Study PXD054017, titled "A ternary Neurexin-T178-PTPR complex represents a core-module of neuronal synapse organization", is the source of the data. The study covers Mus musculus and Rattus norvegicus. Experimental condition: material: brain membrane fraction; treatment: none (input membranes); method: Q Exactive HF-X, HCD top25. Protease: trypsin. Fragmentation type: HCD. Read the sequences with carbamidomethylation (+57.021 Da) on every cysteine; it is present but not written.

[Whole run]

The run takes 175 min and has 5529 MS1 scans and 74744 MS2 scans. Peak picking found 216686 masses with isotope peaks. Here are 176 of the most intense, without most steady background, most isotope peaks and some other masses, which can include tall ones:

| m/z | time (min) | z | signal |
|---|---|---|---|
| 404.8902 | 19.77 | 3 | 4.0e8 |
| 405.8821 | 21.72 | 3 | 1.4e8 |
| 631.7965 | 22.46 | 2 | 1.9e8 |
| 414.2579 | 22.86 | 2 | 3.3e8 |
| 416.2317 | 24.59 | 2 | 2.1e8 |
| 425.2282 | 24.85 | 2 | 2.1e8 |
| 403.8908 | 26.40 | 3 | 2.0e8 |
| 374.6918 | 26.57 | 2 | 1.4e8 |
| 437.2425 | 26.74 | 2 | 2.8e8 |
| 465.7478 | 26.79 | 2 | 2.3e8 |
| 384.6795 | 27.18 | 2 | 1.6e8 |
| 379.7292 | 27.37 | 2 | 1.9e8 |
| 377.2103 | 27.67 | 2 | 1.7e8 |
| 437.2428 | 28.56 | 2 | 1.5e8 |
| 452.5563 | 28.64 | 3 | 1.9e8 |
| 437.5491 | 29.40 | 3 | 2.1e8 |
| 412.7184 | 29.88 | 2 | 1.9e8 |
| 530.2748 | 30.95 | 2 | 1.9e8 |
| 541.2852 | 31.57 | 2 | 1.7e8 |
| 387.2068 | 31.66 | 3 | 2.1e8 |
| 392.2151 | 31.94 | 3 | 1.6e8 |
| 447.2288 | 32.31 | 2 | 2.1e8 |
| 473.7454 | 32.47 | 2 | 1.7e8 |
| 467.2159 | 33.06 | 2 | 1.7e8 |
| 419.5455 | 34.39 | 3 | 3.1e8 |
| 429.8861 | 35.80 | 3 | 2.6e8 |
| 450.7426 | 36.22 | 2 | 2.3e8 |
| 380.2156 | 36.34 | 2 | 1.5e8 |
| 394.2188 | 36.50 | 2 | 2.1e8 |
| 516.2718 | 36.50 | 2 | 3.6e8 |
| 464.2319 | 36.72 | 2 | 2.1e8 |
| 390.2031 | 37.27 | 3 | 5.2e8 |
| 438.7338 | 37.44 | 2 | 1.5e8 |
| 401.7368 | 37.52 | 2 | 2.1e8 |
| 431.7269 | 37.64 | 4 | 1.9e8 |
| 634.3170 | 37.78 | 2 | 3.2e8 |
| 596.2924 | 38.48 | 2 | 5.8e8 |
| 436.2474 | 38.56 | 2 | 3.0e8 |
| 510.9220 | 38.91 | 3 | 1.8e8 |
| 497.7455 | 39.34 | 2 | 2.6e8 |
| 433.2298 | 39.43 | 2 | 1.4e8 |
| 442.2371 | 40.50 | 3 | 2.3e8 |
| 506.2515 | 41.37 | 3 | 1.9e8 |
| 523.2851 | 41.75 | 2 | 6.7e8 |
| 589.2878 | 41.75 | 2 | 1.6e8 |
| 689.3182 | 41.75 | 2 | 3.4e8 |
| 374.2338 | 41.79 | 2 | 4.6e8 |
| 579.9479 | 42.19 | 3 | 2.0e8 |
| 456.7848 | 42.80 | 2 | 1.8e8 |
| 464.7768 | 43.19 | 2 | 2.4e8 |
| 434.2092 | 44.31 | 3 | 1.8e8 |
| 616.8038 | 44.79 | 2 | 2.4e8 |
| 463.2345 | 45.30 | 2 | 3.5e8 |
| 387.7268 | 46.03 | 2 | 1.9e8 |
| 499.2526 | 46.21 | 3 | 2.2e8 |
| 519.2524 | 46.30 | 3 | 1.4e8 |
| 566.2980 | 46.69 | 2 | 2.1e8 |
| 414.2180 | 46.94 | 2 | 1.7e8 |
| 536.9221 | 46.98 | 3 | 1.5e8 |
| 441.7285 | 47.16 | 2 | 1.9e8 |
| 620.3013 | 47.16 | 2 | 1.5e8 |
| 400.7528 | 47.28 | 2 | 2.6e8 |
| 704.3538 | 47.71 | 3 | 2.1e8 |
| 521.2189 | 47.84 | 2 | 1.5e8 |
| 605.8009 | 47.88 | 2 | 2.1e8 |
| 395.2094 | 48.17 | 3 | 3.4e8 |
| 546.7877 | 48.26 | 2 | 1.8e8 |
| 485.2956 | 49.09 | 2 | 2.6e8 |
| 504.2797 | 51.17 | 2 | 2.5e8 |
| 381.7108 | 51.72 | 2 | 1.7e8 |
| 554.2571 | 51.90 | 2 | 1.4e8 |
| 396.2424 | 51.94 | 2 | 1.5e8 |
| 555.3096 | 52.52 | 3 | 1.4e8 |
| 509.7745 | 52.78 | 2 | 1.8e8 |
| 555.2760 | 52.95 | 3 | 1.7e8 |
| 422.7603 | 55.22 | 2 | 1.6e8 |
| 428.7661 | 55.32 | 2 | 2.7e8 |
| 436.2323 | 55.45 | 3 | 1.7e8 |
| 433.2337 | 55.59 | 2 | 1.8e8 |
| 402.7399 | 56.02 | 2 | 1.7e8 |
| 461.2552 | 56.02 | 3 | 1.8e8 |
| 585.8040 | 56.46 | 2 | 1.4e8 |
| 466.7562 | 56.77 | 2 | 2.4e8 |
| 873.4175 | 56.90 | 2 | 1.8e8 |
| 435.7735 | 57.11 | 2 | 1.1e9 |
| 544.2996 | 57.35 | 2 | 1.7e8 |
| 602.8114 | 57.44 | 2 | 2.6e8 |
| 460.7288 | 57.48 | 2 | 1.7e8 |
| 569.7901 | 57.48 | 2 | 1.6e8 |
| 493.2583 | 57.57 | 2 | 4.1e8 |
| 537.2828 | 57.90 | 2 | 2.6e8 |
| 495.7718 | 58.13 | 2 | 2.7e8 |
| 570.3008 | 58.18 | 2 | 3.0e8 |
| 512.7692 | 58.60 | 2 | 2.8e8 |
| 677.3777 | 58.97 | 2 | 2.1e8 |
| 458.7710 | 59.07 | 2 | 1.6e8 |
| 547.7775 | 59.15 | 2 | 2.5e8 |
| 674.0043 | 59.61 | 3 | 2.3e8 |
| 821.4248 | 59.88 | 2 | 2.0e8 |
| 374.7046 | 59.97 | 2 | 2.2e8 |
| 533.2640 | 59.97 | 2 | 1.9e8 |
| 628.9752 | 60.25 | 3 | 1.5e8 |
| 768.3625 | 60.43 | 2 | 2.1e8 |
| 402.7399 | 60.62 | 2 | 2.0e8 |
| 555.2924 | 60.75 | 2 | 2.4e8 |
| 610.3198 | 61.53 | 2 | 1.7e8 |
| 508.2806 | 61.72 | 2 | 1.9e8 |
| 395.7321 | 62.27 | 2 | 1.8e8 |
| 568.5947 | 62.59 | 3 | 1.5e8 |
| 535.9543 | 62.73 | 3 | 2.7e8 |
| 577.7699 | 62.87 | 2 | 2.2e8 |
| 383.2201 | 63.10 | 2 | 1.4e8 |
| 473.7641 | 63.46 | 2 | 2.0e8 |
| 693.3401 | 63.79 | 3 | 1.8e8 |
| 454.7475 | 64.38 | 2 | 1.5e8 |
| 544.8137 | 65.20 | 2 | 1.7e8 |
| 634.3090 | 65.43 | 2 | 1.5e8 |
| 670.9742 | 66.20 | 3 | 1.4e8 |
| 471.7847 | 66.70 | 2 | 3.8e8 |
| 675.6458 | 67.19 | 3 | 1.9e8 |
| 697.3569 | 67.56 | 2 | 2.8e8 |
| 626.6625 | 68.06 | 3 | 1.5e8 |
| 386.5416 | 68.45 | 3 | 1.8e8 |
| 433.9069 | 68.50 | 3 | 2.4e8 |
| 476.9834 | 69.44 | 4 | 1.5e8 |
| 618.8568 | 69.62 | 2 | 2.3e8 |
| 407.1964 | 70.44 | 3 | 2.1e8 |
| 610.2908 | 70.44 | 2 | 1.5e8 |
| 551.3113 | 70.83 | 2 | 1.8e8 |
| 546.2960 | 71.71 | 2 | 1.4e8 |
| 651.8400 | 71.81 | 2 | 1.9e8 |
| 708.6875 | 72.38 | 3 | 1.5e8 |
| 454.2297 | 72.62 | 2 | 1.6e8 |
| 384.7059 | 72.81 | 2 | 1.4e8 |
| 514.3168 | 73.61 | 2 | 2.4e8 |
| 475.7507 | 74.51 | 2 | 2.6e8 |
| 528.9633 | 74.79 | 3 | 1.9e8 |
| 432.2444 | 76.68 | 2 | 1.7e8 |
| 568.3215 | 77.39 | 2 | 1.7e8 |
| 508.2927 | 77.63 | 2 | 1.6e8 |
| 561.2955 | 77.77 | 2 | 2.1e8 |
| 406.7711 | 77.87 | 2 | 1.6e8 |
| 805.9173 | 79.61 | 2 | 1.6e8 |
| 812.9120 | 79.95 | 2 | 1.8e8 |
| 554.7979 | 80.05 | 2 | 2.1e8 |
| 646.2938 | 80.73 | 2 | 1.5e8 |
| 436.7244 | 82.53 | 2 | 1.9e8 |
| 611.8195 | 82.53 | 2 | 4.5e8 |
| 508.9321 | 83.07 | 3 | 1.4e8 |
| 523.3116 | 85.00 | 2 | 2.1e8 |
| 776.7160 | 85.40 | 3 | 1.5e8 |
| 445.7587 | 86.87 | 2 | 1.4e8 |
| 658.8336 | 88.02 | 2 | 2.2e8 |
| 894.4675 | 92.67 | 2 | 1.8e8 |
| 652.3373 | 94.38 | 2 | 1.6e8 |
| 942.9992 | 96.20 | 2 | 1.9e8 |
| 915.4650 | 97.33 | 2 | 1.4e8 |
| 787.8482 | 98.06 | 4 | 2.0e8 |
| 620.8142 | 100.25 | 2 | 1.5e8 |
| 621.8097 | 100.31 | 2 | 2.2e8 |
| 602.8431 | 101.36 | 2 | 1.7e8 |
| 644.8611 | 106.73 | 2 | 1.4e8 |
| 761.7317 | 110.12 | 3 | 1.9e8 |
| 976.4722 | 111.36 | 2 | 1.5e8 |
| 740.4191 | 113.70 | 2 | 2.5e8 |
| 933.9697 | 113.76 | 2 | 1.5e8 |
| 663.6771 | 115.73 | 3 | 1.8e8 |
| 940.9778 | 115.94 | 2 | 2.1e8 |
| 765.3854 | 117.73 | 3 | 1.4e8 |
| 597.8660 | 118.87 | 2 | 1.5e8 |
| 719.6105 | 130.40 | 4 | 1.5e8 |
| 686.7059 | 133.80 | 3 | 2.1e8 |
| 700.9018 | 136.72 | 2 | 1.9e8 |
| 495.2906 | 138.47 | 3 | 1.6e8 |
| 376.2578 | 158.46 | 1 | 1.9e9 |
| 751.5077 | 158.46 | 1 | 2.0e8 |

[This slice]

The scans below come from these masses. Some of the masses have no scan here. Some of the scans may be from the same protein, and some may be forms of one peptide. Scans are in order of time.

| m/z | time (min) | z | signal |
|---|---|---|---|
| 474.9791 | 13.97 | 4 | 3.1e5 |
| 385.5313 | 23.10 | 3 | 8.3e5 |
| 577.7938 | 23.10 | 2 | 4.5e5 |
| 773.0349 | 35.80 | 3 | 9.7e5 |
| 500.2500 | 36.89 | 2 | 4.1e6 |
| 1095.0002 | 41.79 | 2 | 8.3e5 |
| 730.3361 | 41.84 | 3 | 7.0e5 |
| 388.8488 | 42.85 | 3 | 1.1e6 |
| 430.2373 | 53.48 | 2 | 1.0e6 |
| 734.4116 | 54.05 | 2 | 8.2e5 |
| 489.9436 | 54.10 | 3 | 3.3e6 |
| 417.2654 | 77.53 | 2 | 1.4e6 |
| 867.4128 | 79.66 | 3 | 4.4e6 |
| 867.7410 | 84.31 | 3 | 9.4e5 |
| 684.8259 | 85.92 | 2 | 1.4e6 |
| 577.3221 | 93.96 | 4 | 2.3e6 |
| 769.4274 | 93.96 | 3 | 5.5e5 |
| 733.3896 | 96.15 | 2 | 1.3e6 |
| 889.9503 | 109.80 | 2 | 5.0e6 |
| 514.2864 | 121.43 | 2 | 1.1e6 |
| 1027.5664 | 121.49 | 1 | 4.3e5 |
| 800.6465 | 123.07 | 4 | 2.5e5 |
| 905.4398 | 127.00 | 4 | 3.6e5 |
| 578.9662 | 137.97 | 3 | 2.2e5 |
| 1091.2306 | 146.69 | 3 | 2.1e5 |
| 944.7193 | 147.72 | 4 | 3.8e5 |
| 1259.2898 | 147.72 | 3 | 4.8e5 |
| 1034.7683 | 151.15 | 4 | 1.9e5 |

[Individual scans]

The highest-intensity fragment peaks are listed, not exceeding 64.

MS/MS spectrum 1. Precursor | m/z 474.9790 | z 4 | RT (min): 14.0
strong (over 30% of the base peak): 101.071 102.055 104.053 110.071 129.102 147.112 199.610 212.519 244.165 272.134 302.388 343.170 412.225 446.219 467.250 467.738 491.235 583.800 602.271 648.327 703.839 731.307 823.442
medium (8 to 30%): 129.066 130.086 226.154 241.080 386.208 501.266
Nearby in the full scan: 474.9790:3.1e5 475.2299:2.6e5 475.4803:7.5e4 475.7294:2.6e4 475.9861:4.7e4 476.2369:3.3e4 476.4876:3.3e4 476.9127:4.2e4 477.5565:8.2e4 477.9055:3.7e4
Fragment assignments: 147.112 y1+ +K; 244.165 y2+ +P; 501.266 y5+ +GEA; 823.442 y8+ +GHK; 412.225 y8++; 583.800 y11++ +SQQ; 648.327 y12++ +E; 446.219 y16++++; 272.134 b2+ +DR; 343.170 b3+ +A; 602.271 b5+ +MQ; 731.307 b6+ +E; 129.102 y1-H2O+; 130.086 y1-NH3+; 226.154 y2-H2O+; 467.250 y9-H2O++; 467.738 y9-NH3++; 703.839 y13-NH3++; 386.208 internal-KGEA; 101.071 Q immonium; 102.055 E immonium; 104.053 M immonium; 110.071 H immonium
Assignment: DRAMQESQQGHKGEAPK (confidence 99%)
Source protein: SH3 and multiple ankyrin repeat domains protein 2 (Shank2, Q80Z38)

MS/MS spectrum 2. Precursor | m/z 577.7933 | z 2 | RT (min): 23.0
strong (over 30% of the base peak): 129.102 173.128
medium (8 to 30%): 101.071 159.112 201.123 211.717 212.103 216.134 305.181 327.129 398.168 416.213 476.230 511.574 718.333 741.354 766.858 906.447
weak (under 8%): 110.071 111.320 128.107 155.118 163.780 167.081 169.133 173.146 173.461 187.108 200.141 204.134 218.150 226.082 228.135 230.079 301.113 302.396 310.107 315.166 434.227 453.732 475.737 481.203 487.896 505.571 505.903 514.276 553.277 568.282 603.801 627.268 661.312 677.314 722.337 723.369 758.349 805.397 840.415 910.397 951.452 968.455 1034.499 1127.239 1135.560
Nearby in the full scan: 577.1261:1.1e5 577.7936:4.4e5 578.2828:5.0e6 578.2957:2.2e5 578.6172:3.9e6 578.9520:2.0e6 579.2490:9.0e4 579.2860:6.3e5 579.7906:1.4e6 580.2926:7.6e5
Fragment assignments: 204.134 y2+ +GK; 416.213 y4+ +PD; 553.277 y5+ +H; 741.354 y7+ +ST; 840.415 y8+ +V; 187.108 b2+ +SV; 315.166 b3+ +Q; 951.452 b9+; 476.230 b9++; 129.102 y1-H2O+; 475.737 y9-H2O++; 159.112 a2+; 101.071 Q immonium; 110.071 H immonium
Assignment: SVQVSTHPDGK (confidence 90%)
Source protein: Elongator complex protein 1 (Elp1, Q7TT37)

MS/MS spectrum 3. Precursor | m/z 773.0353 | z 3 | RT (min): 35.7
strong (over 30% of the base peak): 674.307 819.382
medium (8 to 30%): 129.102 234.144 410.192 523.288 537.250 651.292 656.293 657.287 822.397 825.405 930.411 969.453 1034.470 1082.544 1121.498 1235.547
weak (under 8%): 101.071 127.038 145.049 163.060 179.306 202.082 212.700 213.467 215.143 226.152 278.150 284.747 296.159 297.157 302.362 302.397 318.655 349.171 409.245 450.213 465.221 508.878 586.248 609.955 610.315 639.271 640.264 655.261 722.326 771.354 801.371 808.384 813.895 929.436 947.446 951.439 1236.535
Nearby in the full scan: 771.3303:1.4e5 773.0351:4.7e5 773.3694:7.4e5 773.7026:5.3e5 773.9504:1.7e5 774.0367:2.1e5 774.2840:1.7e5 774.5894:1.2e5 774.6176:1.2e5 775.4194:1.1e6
Fragment assignments: 234.144 y2+ +SK; 349.171 y3+ +D; 450.213 y4+ +T; 537.250 y5+ +S; 651.292 y6+ +N; 722.326 y7+ +A; 819.382 y8+ +P; 410.192 y8++; 947.446 y9+ +Q; 1034.470 y10+ +S; 1121.498 y11+ +S; 1235.547 y12+ +N; 822.397 y16++; 674.307 b6+; 771.354 b7+ +P; 969.453 b9+ +PT; 1082.544 b10+ +L; 129.102 y1-H2O+; 801.371 y8-H2O+; 929.436 y9-H2O+; 930.411 y9-NH3+; 465.221 y9-H2O++; 656.293 b6-H2O+; 657.287 b6-NH3+; 951.439 b9-H2O+; 202.082 internal-NS; 278.150 internal-PPT-H2O; 296.159 internal-PPT; 297.157 internal-QPA; 409.245 internal-PPTL; 523.288 internal-PPTLN; 586.248 internal-PANSTD; 610.315 internal-PPTLNS; 101.071 Q immonium; 1236.535 y12+ iso1
Assignment: KNDTSQPPTLNSSQPANSTDSK (confidence 99%)
Source protein: SH3 and multiple ankyrin repeat domains protein 2 (Shank2, Q80Z38)

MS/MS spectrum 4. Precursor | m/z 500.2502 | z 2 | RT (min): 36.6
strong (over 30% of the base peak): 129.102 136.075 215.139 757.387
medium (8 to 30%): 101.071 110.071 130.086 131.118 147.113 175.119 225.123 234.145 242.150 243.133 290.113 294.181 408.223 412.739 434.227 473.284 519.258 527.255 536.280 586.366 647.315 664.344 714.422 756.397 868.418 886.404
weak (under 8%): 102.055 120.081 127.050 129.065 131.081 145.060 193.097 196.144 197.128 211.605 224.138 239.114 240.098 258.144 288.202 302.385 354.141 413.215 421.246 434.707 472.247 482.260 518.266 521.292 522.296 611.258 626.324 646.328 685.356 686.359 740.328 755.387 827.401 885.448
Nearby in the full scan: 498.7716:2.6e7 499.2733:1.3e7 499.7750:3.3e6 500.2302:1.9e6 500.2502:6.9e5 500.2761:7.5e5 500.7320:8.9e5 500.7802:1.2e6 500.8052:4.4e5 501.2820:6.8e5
Fragment assignments: none made
Assignment: unassigned

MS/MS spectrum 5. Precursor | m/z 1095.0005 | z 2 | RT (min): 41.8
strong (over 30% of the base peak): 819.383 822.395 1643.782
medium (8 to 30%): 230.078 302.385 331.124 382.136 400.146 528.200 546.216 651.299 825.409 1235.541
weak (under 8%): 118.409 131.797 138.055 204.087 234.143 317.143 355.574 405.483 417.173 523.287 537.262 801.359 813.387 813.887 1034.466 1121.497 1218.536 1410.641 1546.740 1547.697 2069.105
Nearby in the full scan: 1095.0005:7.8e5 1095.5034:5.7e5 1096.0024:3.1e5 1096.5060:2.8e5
Against scan 3, the neutral mass is about 128.10 Da lighter. The peaks in common include scan 3's y2+, y5+, y6+, y8+, y10+, y11+, y12+ and y16++. Moved by the same mass: scan 3's b6+ to 546.216 (b5+ here).
Fragment assignments: 234.143 y2+ +SK; 537.262 y5+ +STD; 651.299 y6+ +N; 819.383 y8+ +PA; 1034.466 y10+ +SQ; 1121.497 y11+ +S; 1235.541 y12+ +N; 1546.740 y15+ +PTL; 1643.782 y16+ +P; 822.395 y16++; 230.078 b2+ +ND; 331.124 b3+ +T; 546.216 b5+ +SQ; 801.359 y8-H2O+; 1218.536 y12-NH3+; 813.387 y16-H2O++; 813.887 y16-NH3++; 400.146 b4-H2O+; 528.200 b5-H2O+; 317.143 internal-TSQ; 417.173 internal-NSSQ; 523.287 internal-PPTLN
Assignment: NDTSQPPTLNSSQPANSTDSK (confidence 99%)
Source protein: SH3 and multiple ankyrin repeat domains protein 2 (Shank2, Q80Z38)

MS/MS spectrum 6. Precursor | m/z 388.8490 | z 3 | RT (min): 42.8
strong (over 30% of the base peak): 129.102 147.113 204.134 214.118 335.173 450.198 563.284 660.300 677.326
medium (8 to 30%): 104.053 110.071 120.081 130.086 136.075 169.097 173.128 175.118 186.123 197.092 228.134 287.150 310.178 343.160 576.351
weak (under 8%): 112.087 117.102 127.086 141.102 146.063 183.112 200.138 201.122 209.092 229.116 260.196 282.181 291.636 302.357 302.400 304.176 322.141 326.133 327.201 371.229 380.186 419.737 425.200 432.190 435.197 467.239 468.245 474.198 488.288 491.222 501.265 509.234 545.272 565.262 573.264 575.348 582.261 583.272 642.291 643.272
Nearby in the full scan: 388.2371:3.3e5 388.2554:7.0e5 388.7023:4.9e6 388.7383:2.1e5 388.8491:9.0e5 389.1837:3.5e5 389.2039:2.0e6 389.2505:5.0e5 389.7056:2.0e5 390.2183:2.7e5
Fragment assignments: none made
Assignment: not identified

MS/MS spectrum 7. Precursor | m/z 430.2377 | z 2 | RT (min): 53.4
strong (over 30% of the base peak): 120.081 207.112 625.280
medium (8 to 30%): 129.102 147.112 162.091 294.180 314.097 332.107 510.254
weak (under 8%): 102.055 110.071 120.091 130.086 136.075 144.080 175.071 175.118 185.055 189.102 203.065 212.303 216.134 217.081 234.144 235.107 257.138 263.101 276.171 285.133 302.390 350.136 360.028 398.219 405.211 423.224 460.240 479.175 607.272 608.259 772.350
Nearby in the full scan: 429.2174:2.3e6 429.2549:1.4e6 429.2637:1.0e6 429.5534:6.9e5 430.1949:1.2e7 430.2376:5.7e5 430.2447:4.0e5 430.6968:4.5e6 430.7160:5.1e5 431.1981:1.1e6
Fragment assignments: 147.112 y1+ +K; 234.144 y2+ +S; 285.133 b2+ +HF; 398.219 b3+ +L; 129.102 y1-H2O+; 130.086 y1-NH3+; 216.134 y2-H2O+; 257.138 a2+; 110.071 H immonium; 120.081 F immonium
Assignment: HFLLDSK (confidence 75%)
Source protein: Aminopeptidase N (Anpep, P97449), if the peptide is right

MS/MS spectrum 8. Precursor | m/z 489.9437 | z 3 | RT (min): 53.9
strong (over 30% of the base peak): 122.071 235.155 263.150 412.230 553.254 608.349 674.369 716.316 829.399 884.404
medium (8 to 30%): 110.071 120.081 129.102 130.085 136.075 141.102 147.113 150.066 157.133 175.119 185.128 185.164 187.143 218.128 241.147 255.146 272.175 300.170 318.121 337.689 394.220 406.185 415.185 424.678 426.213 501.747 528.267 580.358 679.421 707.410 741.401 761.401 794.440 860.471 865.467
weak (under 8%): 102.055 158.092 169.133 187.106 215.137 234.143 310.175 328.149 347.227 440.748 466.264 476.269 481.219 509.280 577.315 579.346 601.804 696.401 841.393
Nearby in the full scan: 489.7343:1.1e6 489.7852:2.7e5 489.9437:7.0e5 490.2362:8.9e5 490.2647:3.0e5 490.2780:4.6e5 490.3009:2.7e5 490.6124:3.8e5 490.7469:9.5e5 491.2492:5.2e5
Fragment assignments: 147.113 y1+ +K; 234.143 y2+ +S; 347.227 y3+ +L; 476.269 y4+ +E; 577.315 y5+ +T; 674.369 y6+ +P; 337.689 y6++; 761.401 y7+ +S; 860.471 y8+ +V; 412.230 b4+; 509.280 b5+ +P; 255.146 b5++; 608.349 b6+ +V; 707.410 b7+ +V; 794.440 b8+ +S; 129.102 y1-H2O+; 130.085 y1-NH3+; 394.220 b4-H2O+; 580.358 a6+; 679.421 a7+; 328.149 internal-PTE; 415.185 internal-SPTE; 528.267 internal-PTELS; 102.055 E immonium
Assignment: RAPSPVVSPTELSK (confidence 99%)
Source protein: SH3 and multiple ankyrin repeat domains protein 2 (Shank2, Q80Z38)

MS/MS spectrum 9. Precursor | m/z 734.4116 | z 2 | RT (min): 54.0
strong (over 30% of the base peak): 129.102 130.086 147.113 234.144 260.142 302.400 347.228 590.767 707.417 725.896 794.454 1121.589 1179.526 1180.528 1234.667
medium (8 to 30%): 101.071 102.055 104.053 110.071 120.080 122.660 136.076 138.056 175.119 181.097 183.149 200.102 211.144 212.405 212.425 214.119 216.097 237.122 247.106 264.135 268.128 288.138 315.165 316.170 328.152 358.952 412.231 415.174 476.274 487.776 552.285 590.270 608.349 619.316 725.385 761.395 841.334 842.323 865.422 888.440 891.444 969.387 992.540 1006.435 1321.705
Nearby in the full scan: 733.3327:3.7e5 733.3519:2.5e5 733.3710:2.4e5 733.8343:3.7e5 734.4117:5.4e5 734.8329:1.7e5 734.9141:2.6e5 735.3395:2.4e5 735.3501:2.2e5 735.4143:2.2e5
The same neutral mass as scan 8, at another charge and at about the same time. The peaks in common include that scan's b6+, b7+, b8+, y1+, y2+, y3+, y4+ and y7+.
Fragment assignments: 147.113 y1+ +K; 234.144 y2+ +S; 347.228 y3+ +L; 476.274 y4+ +E; 761.395 y7+ +SPT; 412.231 b4+; 608.349 b6+ +PV; 707.417 b7+ +V; 794.454 b8+ +S; 992.540 b10+ +PT; 1121.589 b11+ +E; 1234.667 b12+ +L; 1321.705 b13+ +S; 129.102 y1-H2O+; 130.086 y1-NH3+; 487.776 b10-H2O++; 552.285 b11-H2O++; 725.896 precursor-NH3++; 328.152 internal-PTE; 102.055 E immonium
Assignment: RAPSPVVSPTELSK (confidence 99%)
Source protein: SH3 and multiple ankyrin repeat domains protein 2 (Shank2, Q80Z38)

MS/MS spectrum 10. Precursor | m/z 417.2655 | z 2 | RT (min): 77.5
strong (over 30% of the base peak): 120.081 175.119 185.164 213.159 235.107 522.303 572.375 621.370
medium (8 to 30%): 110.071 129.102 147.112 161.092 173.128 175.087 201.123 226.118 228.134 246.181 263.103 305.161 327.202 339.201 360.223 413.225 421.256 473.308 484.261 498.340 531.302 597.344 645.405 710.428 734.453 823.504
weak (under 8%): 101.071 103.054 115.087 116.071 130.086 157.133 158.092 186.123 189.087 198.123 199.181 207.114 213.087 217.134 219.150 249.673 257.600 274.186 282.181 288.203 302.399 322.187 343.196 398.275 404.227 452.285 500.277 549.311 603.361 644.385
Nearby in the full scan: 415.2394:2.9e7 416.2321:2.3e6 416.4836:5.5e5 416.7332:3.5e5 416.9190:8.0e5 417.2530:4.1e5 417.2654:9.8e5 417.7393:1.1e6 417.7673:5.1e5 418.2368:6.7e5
Fragment assignments: 175.119 y1+ +R; 322.187 y2+ +F; 421.256 y3+ +V; 522.303 y4+ +T; 621.370 y5+ +V; 734.453 y6+ +L; 213.159 b2+ +VL; 158.092 y1-NH3+; 305.161 y2-NH3+; 404.227 y3-NH3+; 603.361 y5-H2O+; 185.164 a2+; 173.128 internal-VT-CO; 201.123 internal-VT; 120.081 F immonium
Assignment: VLVTVFR (confidence 98%)
Source protein: Elongator complex protein 1 (Elp1, Q7TT37)

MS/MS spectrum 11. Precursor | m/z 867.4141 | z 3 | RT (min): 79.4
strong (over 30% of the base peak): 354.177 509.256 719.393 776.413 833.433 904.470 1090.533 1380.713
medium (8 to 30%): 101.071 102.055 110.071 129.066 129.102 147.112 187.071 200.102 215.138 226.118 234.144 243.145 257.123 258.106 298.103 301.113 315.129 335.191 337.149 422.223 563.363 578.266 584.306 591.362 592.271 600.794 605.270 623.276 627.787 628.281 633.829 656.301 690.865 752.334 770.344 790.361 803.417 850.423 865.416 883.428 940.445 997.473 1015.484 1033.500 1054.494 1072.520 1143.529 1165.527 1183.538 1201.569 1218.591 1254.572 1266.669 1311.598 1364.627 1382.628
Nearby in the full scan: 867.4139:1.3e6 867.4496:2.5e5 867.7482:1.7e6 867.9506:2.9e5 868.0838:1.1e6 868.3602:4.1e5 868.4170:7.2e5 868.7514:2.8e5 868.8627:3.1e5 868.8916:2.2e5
Fragment assignments: 147.112 y1+ +K; 234.144 y2+ +S; 335.191 y3+ +T; 422.223 y4+ +S; 509.256 y5+ +S; 719.393 y7+ +PL; 776.413 y8+ +G; 833.433 y9+ +G; 904.470 y10+ +A; 1090.533 y12+ +GE; 1218.591 y13+ +Q; 623.276 b5+; 770.344 b6+ +F; 883.428 b7+ +L; 940.445 b8+ +G; 997.473 b9+ +G; 1054.494 b10+ +G; 1183.538 b11+ +E; 592.271 b11++; 1254.572 b12+ +A; 627.787 b12++; 1311.598 b13+ +G; 656.301 b13++; 1382.628 b14+ +A; 129.102 y1-H2O+; 1072.520 y12-H2O+; 1201.569 y13-NH3+; 600.794 y13-H2O++; 605.270 b5-H2O+; 752.334 b6-H2O+; 865.416 b7-H2O+; 1165.527 b11-H2O+; 1364.627 b14-H2O+; 102.055 a1+; 215.138 a2+; 129.066 internal-AG; 187.071 internal-GE; 200.102 internal-AQ; 257.123 internal-GAQ; 258.106 internal-GEA; 301.113 internal-GGGE; 315.129 internal-QGE; 101.071 Q immonium; 110.071 H immonium; 628.281 b12++ iso1
Assignment: ELENHFLGGGEAGAQGEAGGPLSSTSK (confidence 99%)
Source protein: SH3 and multiple ankyrin repeat domains protein 2 (Shank2, Q80Z38)

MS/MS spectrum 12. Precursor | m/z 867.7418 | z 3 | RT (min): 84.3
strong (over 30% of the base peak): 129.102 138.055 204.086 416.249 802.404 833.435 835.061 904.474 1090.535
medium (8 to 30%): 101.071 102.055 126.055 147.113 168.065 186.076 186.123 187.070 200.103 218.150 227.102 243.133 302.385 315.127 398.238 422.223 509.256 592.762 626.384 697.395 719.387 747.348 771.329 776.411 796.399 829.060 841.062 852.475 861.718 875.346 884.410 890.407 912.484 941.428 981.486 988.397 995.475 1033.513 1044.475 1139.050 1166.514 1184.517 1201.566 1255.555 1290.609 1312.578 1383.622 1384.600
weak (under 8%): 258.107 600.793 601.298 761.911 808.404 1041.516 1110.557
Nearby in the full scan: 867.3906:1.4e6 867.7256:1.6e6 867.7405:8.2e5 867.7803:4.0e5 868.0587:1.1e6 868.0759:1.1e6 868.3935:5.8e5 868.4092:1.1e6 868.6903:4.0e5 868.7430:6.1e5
Against scan 11, the neutral mass is about 0.98 Da heavier. The peaks in common include scan 11's y1+, y4+, y5+, y7+, y8+, y9+, y10+ and y12+. Moved by the same mass, divided by the ion's charge: that scan's b6+ to 771.329, b7+ to 884.410, b8+ to 941.428, b11+ to 1184.517, b11++ to 592.762.
Fragment assignments: 147.113 y1+ +K; 422.223 y4+ +STS; 509.256 y5+ +S; 719.387 y7+ +PL; 776.411 y8+ +G; 833.435 y9+ +G; 904.474 y10+ +A; 1033.513 y11+ +E; 1090.535 y12+ +G; 243.133 b2+ +EL; 771.329 b6+; 884.410 b7+ +L; 941.428 b8+ +G; 1184.517 b11+ +GGE; 592.762 b11++; 1255.555 b12+ +A; 1312.578 b13+ +G; 1383.622 b14+ +A; 129.102 y1-H2O+; 1201.566 y13-NH3+; 600.793 y13-H2O++; 1166.514 b11-H2O+; 102.055 a1+; 187.070 internal-GE; 200.103 internal-AQ; 258.107 internal-GEA; 315.127 internal-QGE; 101.071 Q immonium; 601.298 y13-H2O++ iso1
Assignment: ELEN(deam)HFLGGGEAGAQGEAGGPLSSTSK (confidence 95%)
Source protein: SH3 and multiple ankyrin repeat domains protein 2 (Shank2, Q80Z38)

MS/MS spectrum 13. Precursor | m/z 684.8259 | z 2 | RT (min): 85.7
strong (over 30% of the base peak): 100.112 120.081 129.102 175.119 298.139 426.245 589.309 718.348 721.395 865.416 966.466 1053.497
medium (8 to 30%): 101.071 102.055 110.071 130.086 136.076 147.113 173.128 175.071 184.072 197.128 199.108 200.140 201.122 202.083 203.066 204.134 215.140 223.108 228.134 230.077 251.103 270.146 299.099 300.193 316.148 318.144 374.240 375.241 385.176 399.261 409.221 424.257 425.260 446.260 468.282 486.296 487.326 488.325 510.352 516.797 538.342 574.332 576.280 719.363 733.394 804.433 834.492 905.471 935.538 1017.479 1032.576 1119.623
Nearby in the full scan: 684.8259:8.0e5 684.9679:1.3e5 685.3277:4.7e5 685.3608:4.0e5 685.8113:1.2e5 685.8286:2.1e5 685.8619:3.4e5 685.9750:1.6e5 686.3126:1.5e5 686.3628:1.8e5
Fragment assignments: 175.119 y1+ +R; 426.245 y4+ +PGP; 589.309 y5+ +Y; 718.348 y6+ +E; 865.416 y7+ +F; 966.466 y8+ +T; 1053.497 y9+ +S; 203.066 b2+ +DS; 316.148 b3+ +L; 409.221 y4-NH3+; 298.139 b3-H2O+; 175.071 a2+; 173.128 internal-SL-CO; 201.122 internal-SL; 318.144 internal-YPG; 102.055 E immonium; 120.081 F immonium; 136.076 Y immonium; 719.363 y6+ iso1
Assignment: DSLSTFEYPGPR (confidence 99%)
Source protein: SH3 and multiple ankyrin repeat domains protein 2 (Shank2, Q80Z38)
Apparently also in the isolation window: SYSPTLFAQTVR/2 at m/z 685.36, with 251.103 b2+; 574.332 y5+; 721.395 y6+; 834.492 y7+; 935.538 y8+; 1032.576 y9+; 1119.623 y10+

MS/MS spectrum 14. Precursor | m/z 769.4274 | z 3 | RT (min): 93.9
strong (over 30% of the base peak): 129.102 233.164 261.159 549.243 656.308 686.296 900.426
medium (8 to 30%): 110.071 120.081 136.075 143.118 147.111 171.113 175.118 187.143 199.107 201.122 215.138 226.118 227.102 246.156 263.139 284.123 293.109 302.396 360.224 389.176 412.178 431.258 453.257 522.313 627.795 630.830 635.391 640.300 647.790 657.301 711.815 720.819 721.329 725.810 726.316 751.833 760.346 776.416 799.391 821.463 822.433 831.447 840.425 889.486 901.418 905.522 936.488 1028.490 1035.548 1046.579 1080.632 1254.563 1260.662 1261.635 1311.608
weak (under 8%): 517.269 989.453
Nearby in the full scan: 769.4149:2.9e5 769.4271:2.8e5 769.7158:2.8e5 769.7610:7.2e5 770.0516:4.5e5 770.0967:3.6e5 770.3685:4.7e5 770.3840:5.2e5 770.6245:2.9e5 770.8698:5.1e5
Fragment assignments: 175.118 y1+ +R; 522.313 y4+ +PLH; 635.391 y5+ +I; 821.463 y7+ +GE; 936.488 y8+ +D; 1035.548 y9+ +V; 1260.662 y11+ +PQ; 630.830 y11++; 776.416 y13++ +YQ; 261.159 b2+ +LF; 360.224 b3+ +V; 431.258 b4+ +A; 1046.579 b9+; 233.164 a2+; 389.176 internal-PYQ; 517.269 internal-KPYQ; 110.071 H immonium; 120.081 F immonium; 136.075 Y immonium
Assignment: LFVAVKPYQPQVDGEIPLHR (confidence 99%)
Source protein: SH3 and multiple ankyrin repeat domains protein 2 (Shank2, Q80Z38)

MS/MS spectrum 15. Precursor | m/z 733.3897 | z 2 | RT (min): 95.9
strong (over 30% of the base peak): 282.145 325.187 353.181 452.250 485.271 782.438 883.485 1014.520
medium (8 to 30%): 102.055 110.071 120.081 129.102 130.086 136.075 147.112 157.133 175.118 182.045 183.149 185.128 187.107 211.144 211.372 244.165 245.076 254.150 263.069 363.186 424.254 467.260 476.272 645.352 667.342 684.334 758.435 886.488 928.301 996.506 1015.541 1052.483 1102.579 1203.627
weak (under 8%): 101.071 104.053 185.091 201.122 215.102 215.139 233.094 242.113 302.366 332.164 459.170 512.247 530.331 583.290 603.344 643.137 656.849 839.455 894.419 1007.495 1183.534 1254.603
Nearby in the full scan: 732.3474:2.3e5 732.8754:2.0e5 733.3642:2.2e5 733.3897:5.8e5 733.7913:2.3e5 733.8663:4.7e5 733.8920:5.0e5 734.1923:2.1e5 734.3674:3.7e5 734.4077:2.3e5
Fragment assignments: 147.112 y1+ +K; 244.165 y2+ +P; 485.271 y5+ +PGS; 782.438 y8+ +PTV; 883.485 y9+ +T; 1014.520 y10+ +M; 282.145 b3+ +(pyro)-QGI; 353.181 b4+ +A; 452.250 b5+ +V; 583.290 b6+ +M; 684.334 b7+ +T; 129.102 y1-H2O+; 130.086 y1-NH3+; 467.260 y5-H2O+; 254.150 a3+; 325.187 a4+; 424.254 a5+; 157.133 internal-IA-CO; 185.091 internal-SP; 185.128 internal-IA; 201.122 internal-TV; 233.094 internal-MT; 242.113 internal-PGS; 332.164 internal-VMT; 101.071 Q immonium; 104.053 M immonium; 1015.541 y10+ iso1
Assignment: (pyro)-QGIAVMTPTVPGSPK (confidence 99%)
Source protein: SH3 and multiple ankyrin repeat domains protein 2 (Shank2, Q80Z38)

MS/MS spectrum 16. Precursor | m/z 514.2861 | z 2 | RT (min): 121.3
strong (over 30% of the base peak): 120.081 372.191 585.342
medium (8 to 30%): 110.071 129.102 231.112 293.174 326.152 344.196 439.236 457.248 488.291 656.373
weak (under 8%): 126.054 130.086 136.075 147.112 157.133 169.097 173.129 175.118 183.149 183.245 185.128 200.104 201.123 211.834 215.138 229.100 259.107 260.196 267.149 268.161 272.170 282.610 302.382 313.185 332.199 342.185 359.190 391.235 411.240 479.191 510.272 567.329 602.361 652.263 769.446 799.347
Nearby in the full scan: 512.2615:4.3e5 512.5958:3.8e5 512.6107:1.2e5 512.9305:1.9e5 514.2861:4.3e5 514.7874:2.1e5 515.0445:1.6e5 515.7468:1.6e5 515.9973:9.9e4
Fragment assignments: 147.112 y1+ +K; 260.196 y2+ +L; 391.235 y3+ +M; 488.291 y4+ +P; 585.342 y5+ +P; 293.174 y5++; 656.373 y6+ +A; 259.107 b2+ +(pyro)-QF; 372.191 b3+ +L; 129.102 y1-H2O+; 130.086 y1-NH3+; 231.112 a2+; 344.196 a3+; 157.133 internal-LA-CO; 169.097 internal-AP; 185.128 internal-LA; 229.100 internal-PM; 326.152 internal-PPM; 332.199 internal-FLA; 342.185 internal-PML; 439.236 internal-PPML; 120.081 F immonium
Assignment: (pyro)-QFLAPPMLK (confidence 99%)
Source protein: SH3 and multiple ankyrin repeat domains protein 2 (Shank2, Q80Z38)

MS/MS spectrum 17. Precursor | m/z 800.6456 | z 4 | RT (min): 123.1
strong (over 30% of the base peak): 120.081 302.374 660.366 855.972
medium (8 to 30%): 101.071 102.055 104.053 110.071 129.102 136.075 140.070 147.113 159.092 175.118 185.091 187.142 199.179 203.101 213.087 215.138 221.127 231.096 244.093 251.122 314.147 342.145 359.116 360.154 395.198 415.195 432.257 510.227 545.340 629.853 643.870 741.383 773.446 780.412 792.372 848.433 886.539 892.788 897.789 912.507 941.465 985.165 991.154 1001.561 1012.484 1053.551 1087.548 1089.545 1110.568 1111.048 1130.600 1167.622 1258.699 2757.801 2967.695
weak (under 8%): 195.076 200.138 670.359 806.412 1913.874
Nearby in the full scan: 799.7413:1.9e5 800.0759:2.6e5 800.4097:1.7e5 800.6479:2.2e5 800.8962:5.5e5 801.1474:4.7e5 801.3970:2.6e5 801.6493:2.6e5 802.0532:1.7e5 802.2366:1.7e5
Fragment assignments: 175.118 y1+ +R; 432.257 y4+ +GVT; 545.340 y5+ +L; 660.366 y6+ +D; 773.446 y7+ +I; 886.539 y8+ +L; 1001.561 y9+ +D; 1130.600 y10+ +E; 1258.699 y11+ +K; 629.853 y11++; 855.972 y15++; 912.507 y16++ +L; 1110.568 y20++; 897.789 y24+++; 941.465 y25+++ +M; 231.096 b2+ +ET; 213.087 b2-H2O+; 360.154 b3-H2O+; 102.055 a1+; 203.101 a2+; 244.093 internal-NE; 359.116 internal-DNE; 395.198 internal-GSHL; 101.071 Q immonium; 104.053 M immonium; 110.071 H immonium; 120.081 F immonium
Assignment: ETFMDNEIDGSHLPNLQKEDLIDLGVTR (confidence 99%)
Source protein: SH3 and multiple ankyrin repeat domains protein 2 (Shank2, Q80Z38)

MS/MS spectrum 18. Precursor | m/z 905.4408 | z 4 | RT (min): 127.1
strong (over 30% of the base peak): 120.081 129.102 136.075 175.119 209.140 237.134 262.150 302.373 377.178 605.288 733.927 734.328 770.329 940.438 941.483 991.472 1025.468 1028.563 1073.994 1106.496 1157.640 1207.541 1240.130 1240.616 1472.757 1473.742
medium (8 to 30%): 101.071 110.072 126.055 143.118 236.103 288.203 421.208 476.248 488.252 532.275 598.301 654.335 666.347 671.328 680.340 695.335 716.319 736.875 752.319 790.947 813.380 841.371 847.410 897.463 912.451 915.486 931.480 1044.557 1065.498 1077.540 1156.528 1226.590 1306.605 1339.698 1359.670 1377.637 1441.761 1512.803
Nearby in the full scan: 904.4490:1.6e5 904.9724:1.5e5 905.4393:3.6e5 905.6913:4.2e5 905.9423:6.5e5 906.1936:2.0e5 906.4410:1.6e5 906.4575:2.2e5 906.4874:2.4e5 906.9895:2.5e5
Fragment assignments: 175.119 y1+ +R; 262.150 y2+ +S; 377.178 y3+ +D; 476.248 y4+ +V; 605.288 y5+ +E; 734.328 y6+ +E; 847.410 y7+ +I; 991.472 y9+ +SG; 1106.496 y10+ +D; 1207.541 y11+ +T; 1306.605 y12+ +V; 1377.637 y13+ +A; 1025.468 y19++; 1073.994 y20++ +P; 941.483 b9+; 1359.670 b13+; 680.340 b13++; 1472.757 b14+ +L; 736.875 b14++; 716.319 y6-H2O+; 598.301 b12-NH3++; 671.328 b13-H2O++; 421.208 internal-PPPE; 532.275 internal-PSSFL; 120.081 F immonium; 1473.742 b14+ iso1
Assignment: KPAGISNCLPSSFLPPPESFDAVTDSGIEEVDSR (confidence 90%)
Source protein: SH3 and multiple ankyrin repeat domains protein 2 (Shank2, Q80Z38)

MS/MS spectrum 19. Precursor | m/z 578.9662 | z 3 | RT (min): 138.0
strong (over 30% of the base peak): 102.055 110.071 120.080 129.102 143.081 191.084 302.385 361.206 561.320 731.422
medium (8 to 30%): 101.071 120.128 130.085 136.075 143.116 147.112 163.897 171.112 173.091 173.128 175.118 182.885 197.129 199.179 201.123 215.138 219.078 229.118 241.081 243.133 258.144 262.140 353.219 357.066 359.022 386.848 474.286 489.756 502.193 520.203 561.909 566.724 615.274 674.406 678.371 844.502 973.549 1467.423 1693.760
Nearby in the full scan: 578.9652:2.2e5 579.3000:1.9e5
Fragment assignments: 147.112 y1+ +K; 262.140 y2+ +D; 361.206 y3+ +V; 474.286 y4+ +L; 561.320 y5+ +S; 674.406 y6+ +L; 731.422 y7+ +G; 844.502 y8+ +L; 973.549 y9+ +E; 219.078 b2+ +SM; 520.203 b5+ +TAE; 129.102 y1-H2O+; 130.085 y1-NH3+; 502.193 b5-H2O+; 615.274 b6-H2O+; 191.084 a2+; 258.144 internal-GLS; 102.055 E immonium
Assignment: SMTAELEELGLSLVDK (confidence 99%)
Source protein: SH3 and multiple ankyrin repeat domains protein 2 (Shank2, Q80Z38)

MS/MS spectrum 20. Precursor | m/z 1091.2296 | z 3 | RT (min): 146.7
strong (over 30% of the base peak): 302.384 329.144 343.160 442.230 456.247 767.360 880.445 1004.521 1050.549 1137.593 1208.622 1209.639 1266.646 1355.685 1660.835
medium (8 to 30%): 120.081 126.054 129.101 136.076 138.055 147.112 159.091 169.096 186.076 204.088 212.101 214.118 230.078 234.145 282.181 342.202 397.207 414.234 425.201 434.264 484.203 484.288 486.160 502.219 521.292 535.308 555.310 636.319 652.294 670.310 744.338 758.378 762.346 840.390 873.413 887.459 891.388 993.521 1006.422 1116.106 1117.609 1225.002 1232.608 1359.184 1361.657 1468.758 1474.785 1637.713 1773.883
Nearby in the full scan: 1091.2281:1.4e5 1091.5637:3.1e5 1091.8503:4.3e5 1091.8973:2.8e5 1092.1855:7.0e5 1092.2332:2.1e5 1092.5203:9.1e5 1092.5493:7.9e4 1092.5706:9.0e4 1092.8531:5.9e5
Fragment assignments: 147.112 y1+ +K; 535.308 y5+; 1004.521 y9+; 1117.609 y10+ +L; 1361.657 y12+ +ED; 1474.785 y13+ +L; 1660.835 y14+ +W; 887.459 y15++ +I; 1116.106 y20++; 1359.184 y24++; 214.118 b2+ +VN; 329.144 b3+ +D; 442.230 b4+ +L; 555.310 b5+ +L; 129.101 y1-H2O+; 762.346 y7-NH3+; 425.201 b4-NH3+; 414.234 a4+; 342.202 internal-DLL; 343.160 internal-NDL; 456.247 internal-NDLL; 484.288 internal-LAIW; 159.091 W immonium
Assignment: VNDLLWNADSSVLAIWLEDLPKEDSSTLK (confidence 99%)
Source protein: Elongator complex protein 1 (Elp1, Q7TT37)
Apparently also in the isolation window: TTTSEELEDMLESGNPAIFASGIIMDSSISK/3 at m/z 1091.85, with 234.145 y2+; 434.264 y4+; 521.292 y5+; 636.319 y6+; 767.360 y7+; 880.445 y8+; 891.388 b8+; 993.521 y9+; 1006.422 b9+; 1050.549 y10+; 1208.622 y12+; 1355.685 y13+; 1468.758 y14+

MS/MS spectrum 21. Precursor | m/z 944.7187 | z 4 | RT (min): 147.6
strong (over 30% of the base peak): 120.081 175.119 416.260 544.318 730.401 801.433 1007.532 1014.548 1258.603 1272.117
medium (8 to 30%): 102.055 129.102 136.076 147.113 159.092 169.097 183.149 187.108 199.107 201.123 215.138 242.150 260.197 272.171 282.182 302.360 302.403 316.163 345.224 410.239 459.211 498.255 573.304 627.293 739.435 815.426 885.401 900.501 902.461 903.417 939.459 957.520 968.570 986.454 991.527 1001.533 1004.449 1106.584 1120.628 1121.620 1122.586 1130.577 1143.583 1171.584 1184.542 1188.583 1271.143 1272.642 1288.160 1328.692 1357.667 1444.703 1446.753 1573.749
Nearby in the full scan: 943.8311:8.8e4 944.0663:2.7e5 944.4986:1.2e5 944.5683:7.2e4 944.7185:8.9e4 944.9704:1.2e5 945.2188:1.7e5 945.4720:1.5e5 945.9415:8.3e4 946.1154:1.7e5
Fragment assignments: 175.119 y1+ +R; 345.224 y3+ +GL; 416.260 y4+ +A; 544.318 y5+ +Q; 730.401 y6+ +W; 801.433 y7+ +A; 900.501 y8+ +V; 957.520 y9+ +G; 1014.548 y10+ +G; 1143.583 y11+ +E; 1258.603 y12+ +D; 1357.667 y13+ +V; 1444.703 y14+ +S; 1573.749 y15+ +E; 498.255 b5+; 627.293 b6+ +E; 903.417 b8+ +EF; 1004.449 b9+ +T; 885.401 b8-H2O+; 986.454 b9-H2O+; 1184.542 b11-H2O+; 169.097 internal-PA; 187.108 internal-SV; 199.107 internal-TP; 242.150 internal-LQ; 282.182 internal-PAL; 316.163 internal-PAF; 410.239 internal-PALQ; 573.304 internal-PALQY; 102.055 E immonium; 120.081 F immonium; 136.076 Y immonium; 159.092 W immonium
Assignment: ADTPIEEFTPTPAFPALQYLESVDEGGVAWQAGLR (confidence 99%)
Source protein: SH3 and multiple ankyrin repeat domains protein 2 (Shank2, Q80Z38)

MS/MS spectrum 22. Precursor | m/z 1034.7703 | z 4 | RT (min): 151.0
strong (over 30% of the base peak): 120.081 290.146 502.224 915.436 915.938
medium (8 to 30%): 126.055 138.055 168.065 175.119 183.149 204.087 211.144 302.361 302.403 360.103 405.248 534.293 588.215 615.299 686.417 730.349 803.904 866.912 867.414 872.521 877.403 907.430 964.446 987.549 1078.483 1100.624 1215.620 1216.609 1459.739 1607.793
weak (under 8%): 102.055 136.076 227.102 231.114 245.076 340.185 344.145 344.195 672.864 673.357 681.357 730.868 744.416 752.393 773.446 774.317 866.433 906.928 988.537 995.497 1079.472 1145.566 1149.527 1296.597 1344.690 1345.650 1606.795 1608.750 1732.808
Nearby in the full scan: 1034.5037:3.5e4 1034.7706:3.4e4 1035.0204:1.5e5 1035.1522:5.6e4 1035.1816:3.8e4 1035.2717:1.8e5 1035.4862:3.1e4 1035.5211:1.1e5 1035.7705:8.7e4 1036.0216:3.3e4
Fragment assignments: 175.119 y1+ +R; 290.146 y2+ +D; 502.224 y4+ +PD; 615.299 y5+ +I; 730.349 y6+ +D; 877.403 y7+ +F; 964.446 y8+ +S; 1078.483 y9+ +N; 1149.527 y10+ +A; 1296.597 y11+ +F; 1732.808 y15+; 866.912 y15++; 915.436 y16++ +P; 211.144 b2+ +IP; 405.248 b4+ +PP; 686.417 b7+ +PLA; 773.446 b8+ +S; 872.521 b9+ +V; 987.549 b10+ +D; 1100.624 b11+ +L; 1344.690 b13+ +DE; 1459.739 b14+ +D; 1606.795 b15+ +F; 906.928 y16-NH3++; 183.149 a2+; 227.102 internal-EP; 245.076 internal-DE; 340.185 internal-EPL; 344.145 internal-DLD; 360.103 internal-DED; 534.293 internal-PPPLE; 681.357 internal-PPPLEF; 102.055 E immonium; 120.081 F immonium; 867.414 y15++ iso1; 907.430 y16-NH3++ iso1; 915.938 y16++ iso1; 988.537 b10+ iso1; 1079.472 y9+ iso1; 1607.793 b15+ iso1
Assignment: IPPPPLASVDLDEDFLFTEPLPPPLEFANSFDIPDDR (confidence 99%)
Source protein: SH3 and multiple ankyrin repeat domains protein 2 (Shank2, Q80Z38)

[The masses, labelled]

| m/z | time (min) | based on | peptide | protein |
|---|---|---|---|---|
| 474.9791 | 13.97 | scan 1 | DRAMQESQQGHKGEAPK | Shank2 |
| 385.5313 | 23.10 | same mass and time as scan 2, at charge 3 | SVQVSTHPDGK | Elp1 |
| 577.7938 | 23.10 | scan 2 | SVQVSTHPDGK | Elp1 |
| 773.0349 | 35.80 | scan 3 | KNDTSQPPTLNSSQPANSTDSK | Shank2 |
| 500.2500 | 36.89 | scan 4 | not assigned | - |
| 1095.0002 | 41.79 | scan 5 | NDTSQPPTLNSSQPANSTDSK | Shank2 |
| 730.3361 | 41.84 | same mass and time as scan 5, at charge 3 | NDTSQPPTLNSSQPANSTDSK | Shank2 |
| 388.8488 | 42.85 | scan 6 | not assigned | - |
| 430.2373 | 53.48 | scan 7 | HFLLDSK (uncertain) | Anpep, if the peptide is right |
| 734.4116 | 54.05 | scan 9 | RAPSPVVSPTELSK | Shank2 |
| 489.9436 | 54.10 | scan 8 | RAPSPVVSPTELSK | Shank2 |
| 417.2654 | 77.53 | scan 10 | VLVTVFR | Elp1 |
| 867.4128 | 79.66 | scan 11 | ELENHFLGGGEAGAQGEAGGPLSSTSK | Shank2 |
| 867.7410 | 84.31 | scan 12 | ELEN(deam)HFLGGGEAGAQGEAGGPLSSTSK | Shank2 |
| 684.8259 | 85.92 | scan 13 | DSLSTFEYPGPR | Shank2 |
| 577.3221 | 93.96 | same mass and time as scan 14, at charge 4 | LFVAVKPYQPQVDGEIPLHR | Shank2 |
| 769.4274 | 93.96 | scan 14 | LFVAVKPYQPQVDGEIPLHR | Shank2 |
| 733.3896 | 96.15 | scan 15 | (pyro)-QGIAVMTPTVPGSPK | Shank2 |
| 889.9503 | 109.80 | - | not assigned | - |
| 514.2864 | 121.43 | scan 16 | (pyro)-QFLAPPMLK | Shank2 |
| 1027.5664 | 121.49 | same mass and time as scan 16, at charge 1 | (pyro)-QFLAPPMLK | Shank2 |
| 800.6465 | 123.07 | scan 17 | ETFMDNEIDGSHLPNLQKEDLIDLGVTR | Shank2 |
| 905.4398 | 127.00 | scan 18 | KPAGISNCLPSSFLPPPESFDAVTDSGIEEVDSR | Shank2 |
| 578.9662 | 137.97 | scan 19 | SMTAELEELGLSLVDK | Shank2 |
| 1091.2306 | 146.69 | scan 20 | VNDLLWNADSSVLAIWLEDLPKEDSSTLK | Elp1 |
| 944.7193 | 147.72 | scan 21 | ADTPIEEFTPTPAFPALQYLESVDEGGVAWQAGLR | Shank2 |
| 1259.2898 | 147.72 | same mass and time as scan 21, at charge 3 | ADTPIEEFTPTPAFPALQYLESVDEGGVAWQAGLR | Shank2 |
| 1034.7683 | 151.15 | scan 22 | IPPPPLASVDLDEDFLFTEPLPPPLEFANSFDIPDDR | Shank2 |

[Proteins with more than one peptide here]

- Scans 1, 3, 5, 8, 9, 11, 12, 13, 14, 15, 16, 17, 18, 19, 21 and 22: 14 peptides of SH3 and multiple ankyrin repeat domains protein 2 (Shank2, Q80Z38). These scans cover residues 129-140, 151-170, 267-301, 372-387, 444-458, 490-498, 777-803, 849-865, 1016-1052, 1067-1122, 1331-1344 and 1432-1459 of its 1476 residues.
- Scans 2, 10 and 20: 3 peptides of Elongator complex protein 1 (Elp1, Q7TT37). These scans cover residues 289-317, 399-405 and 805-815 of its 1333 residues.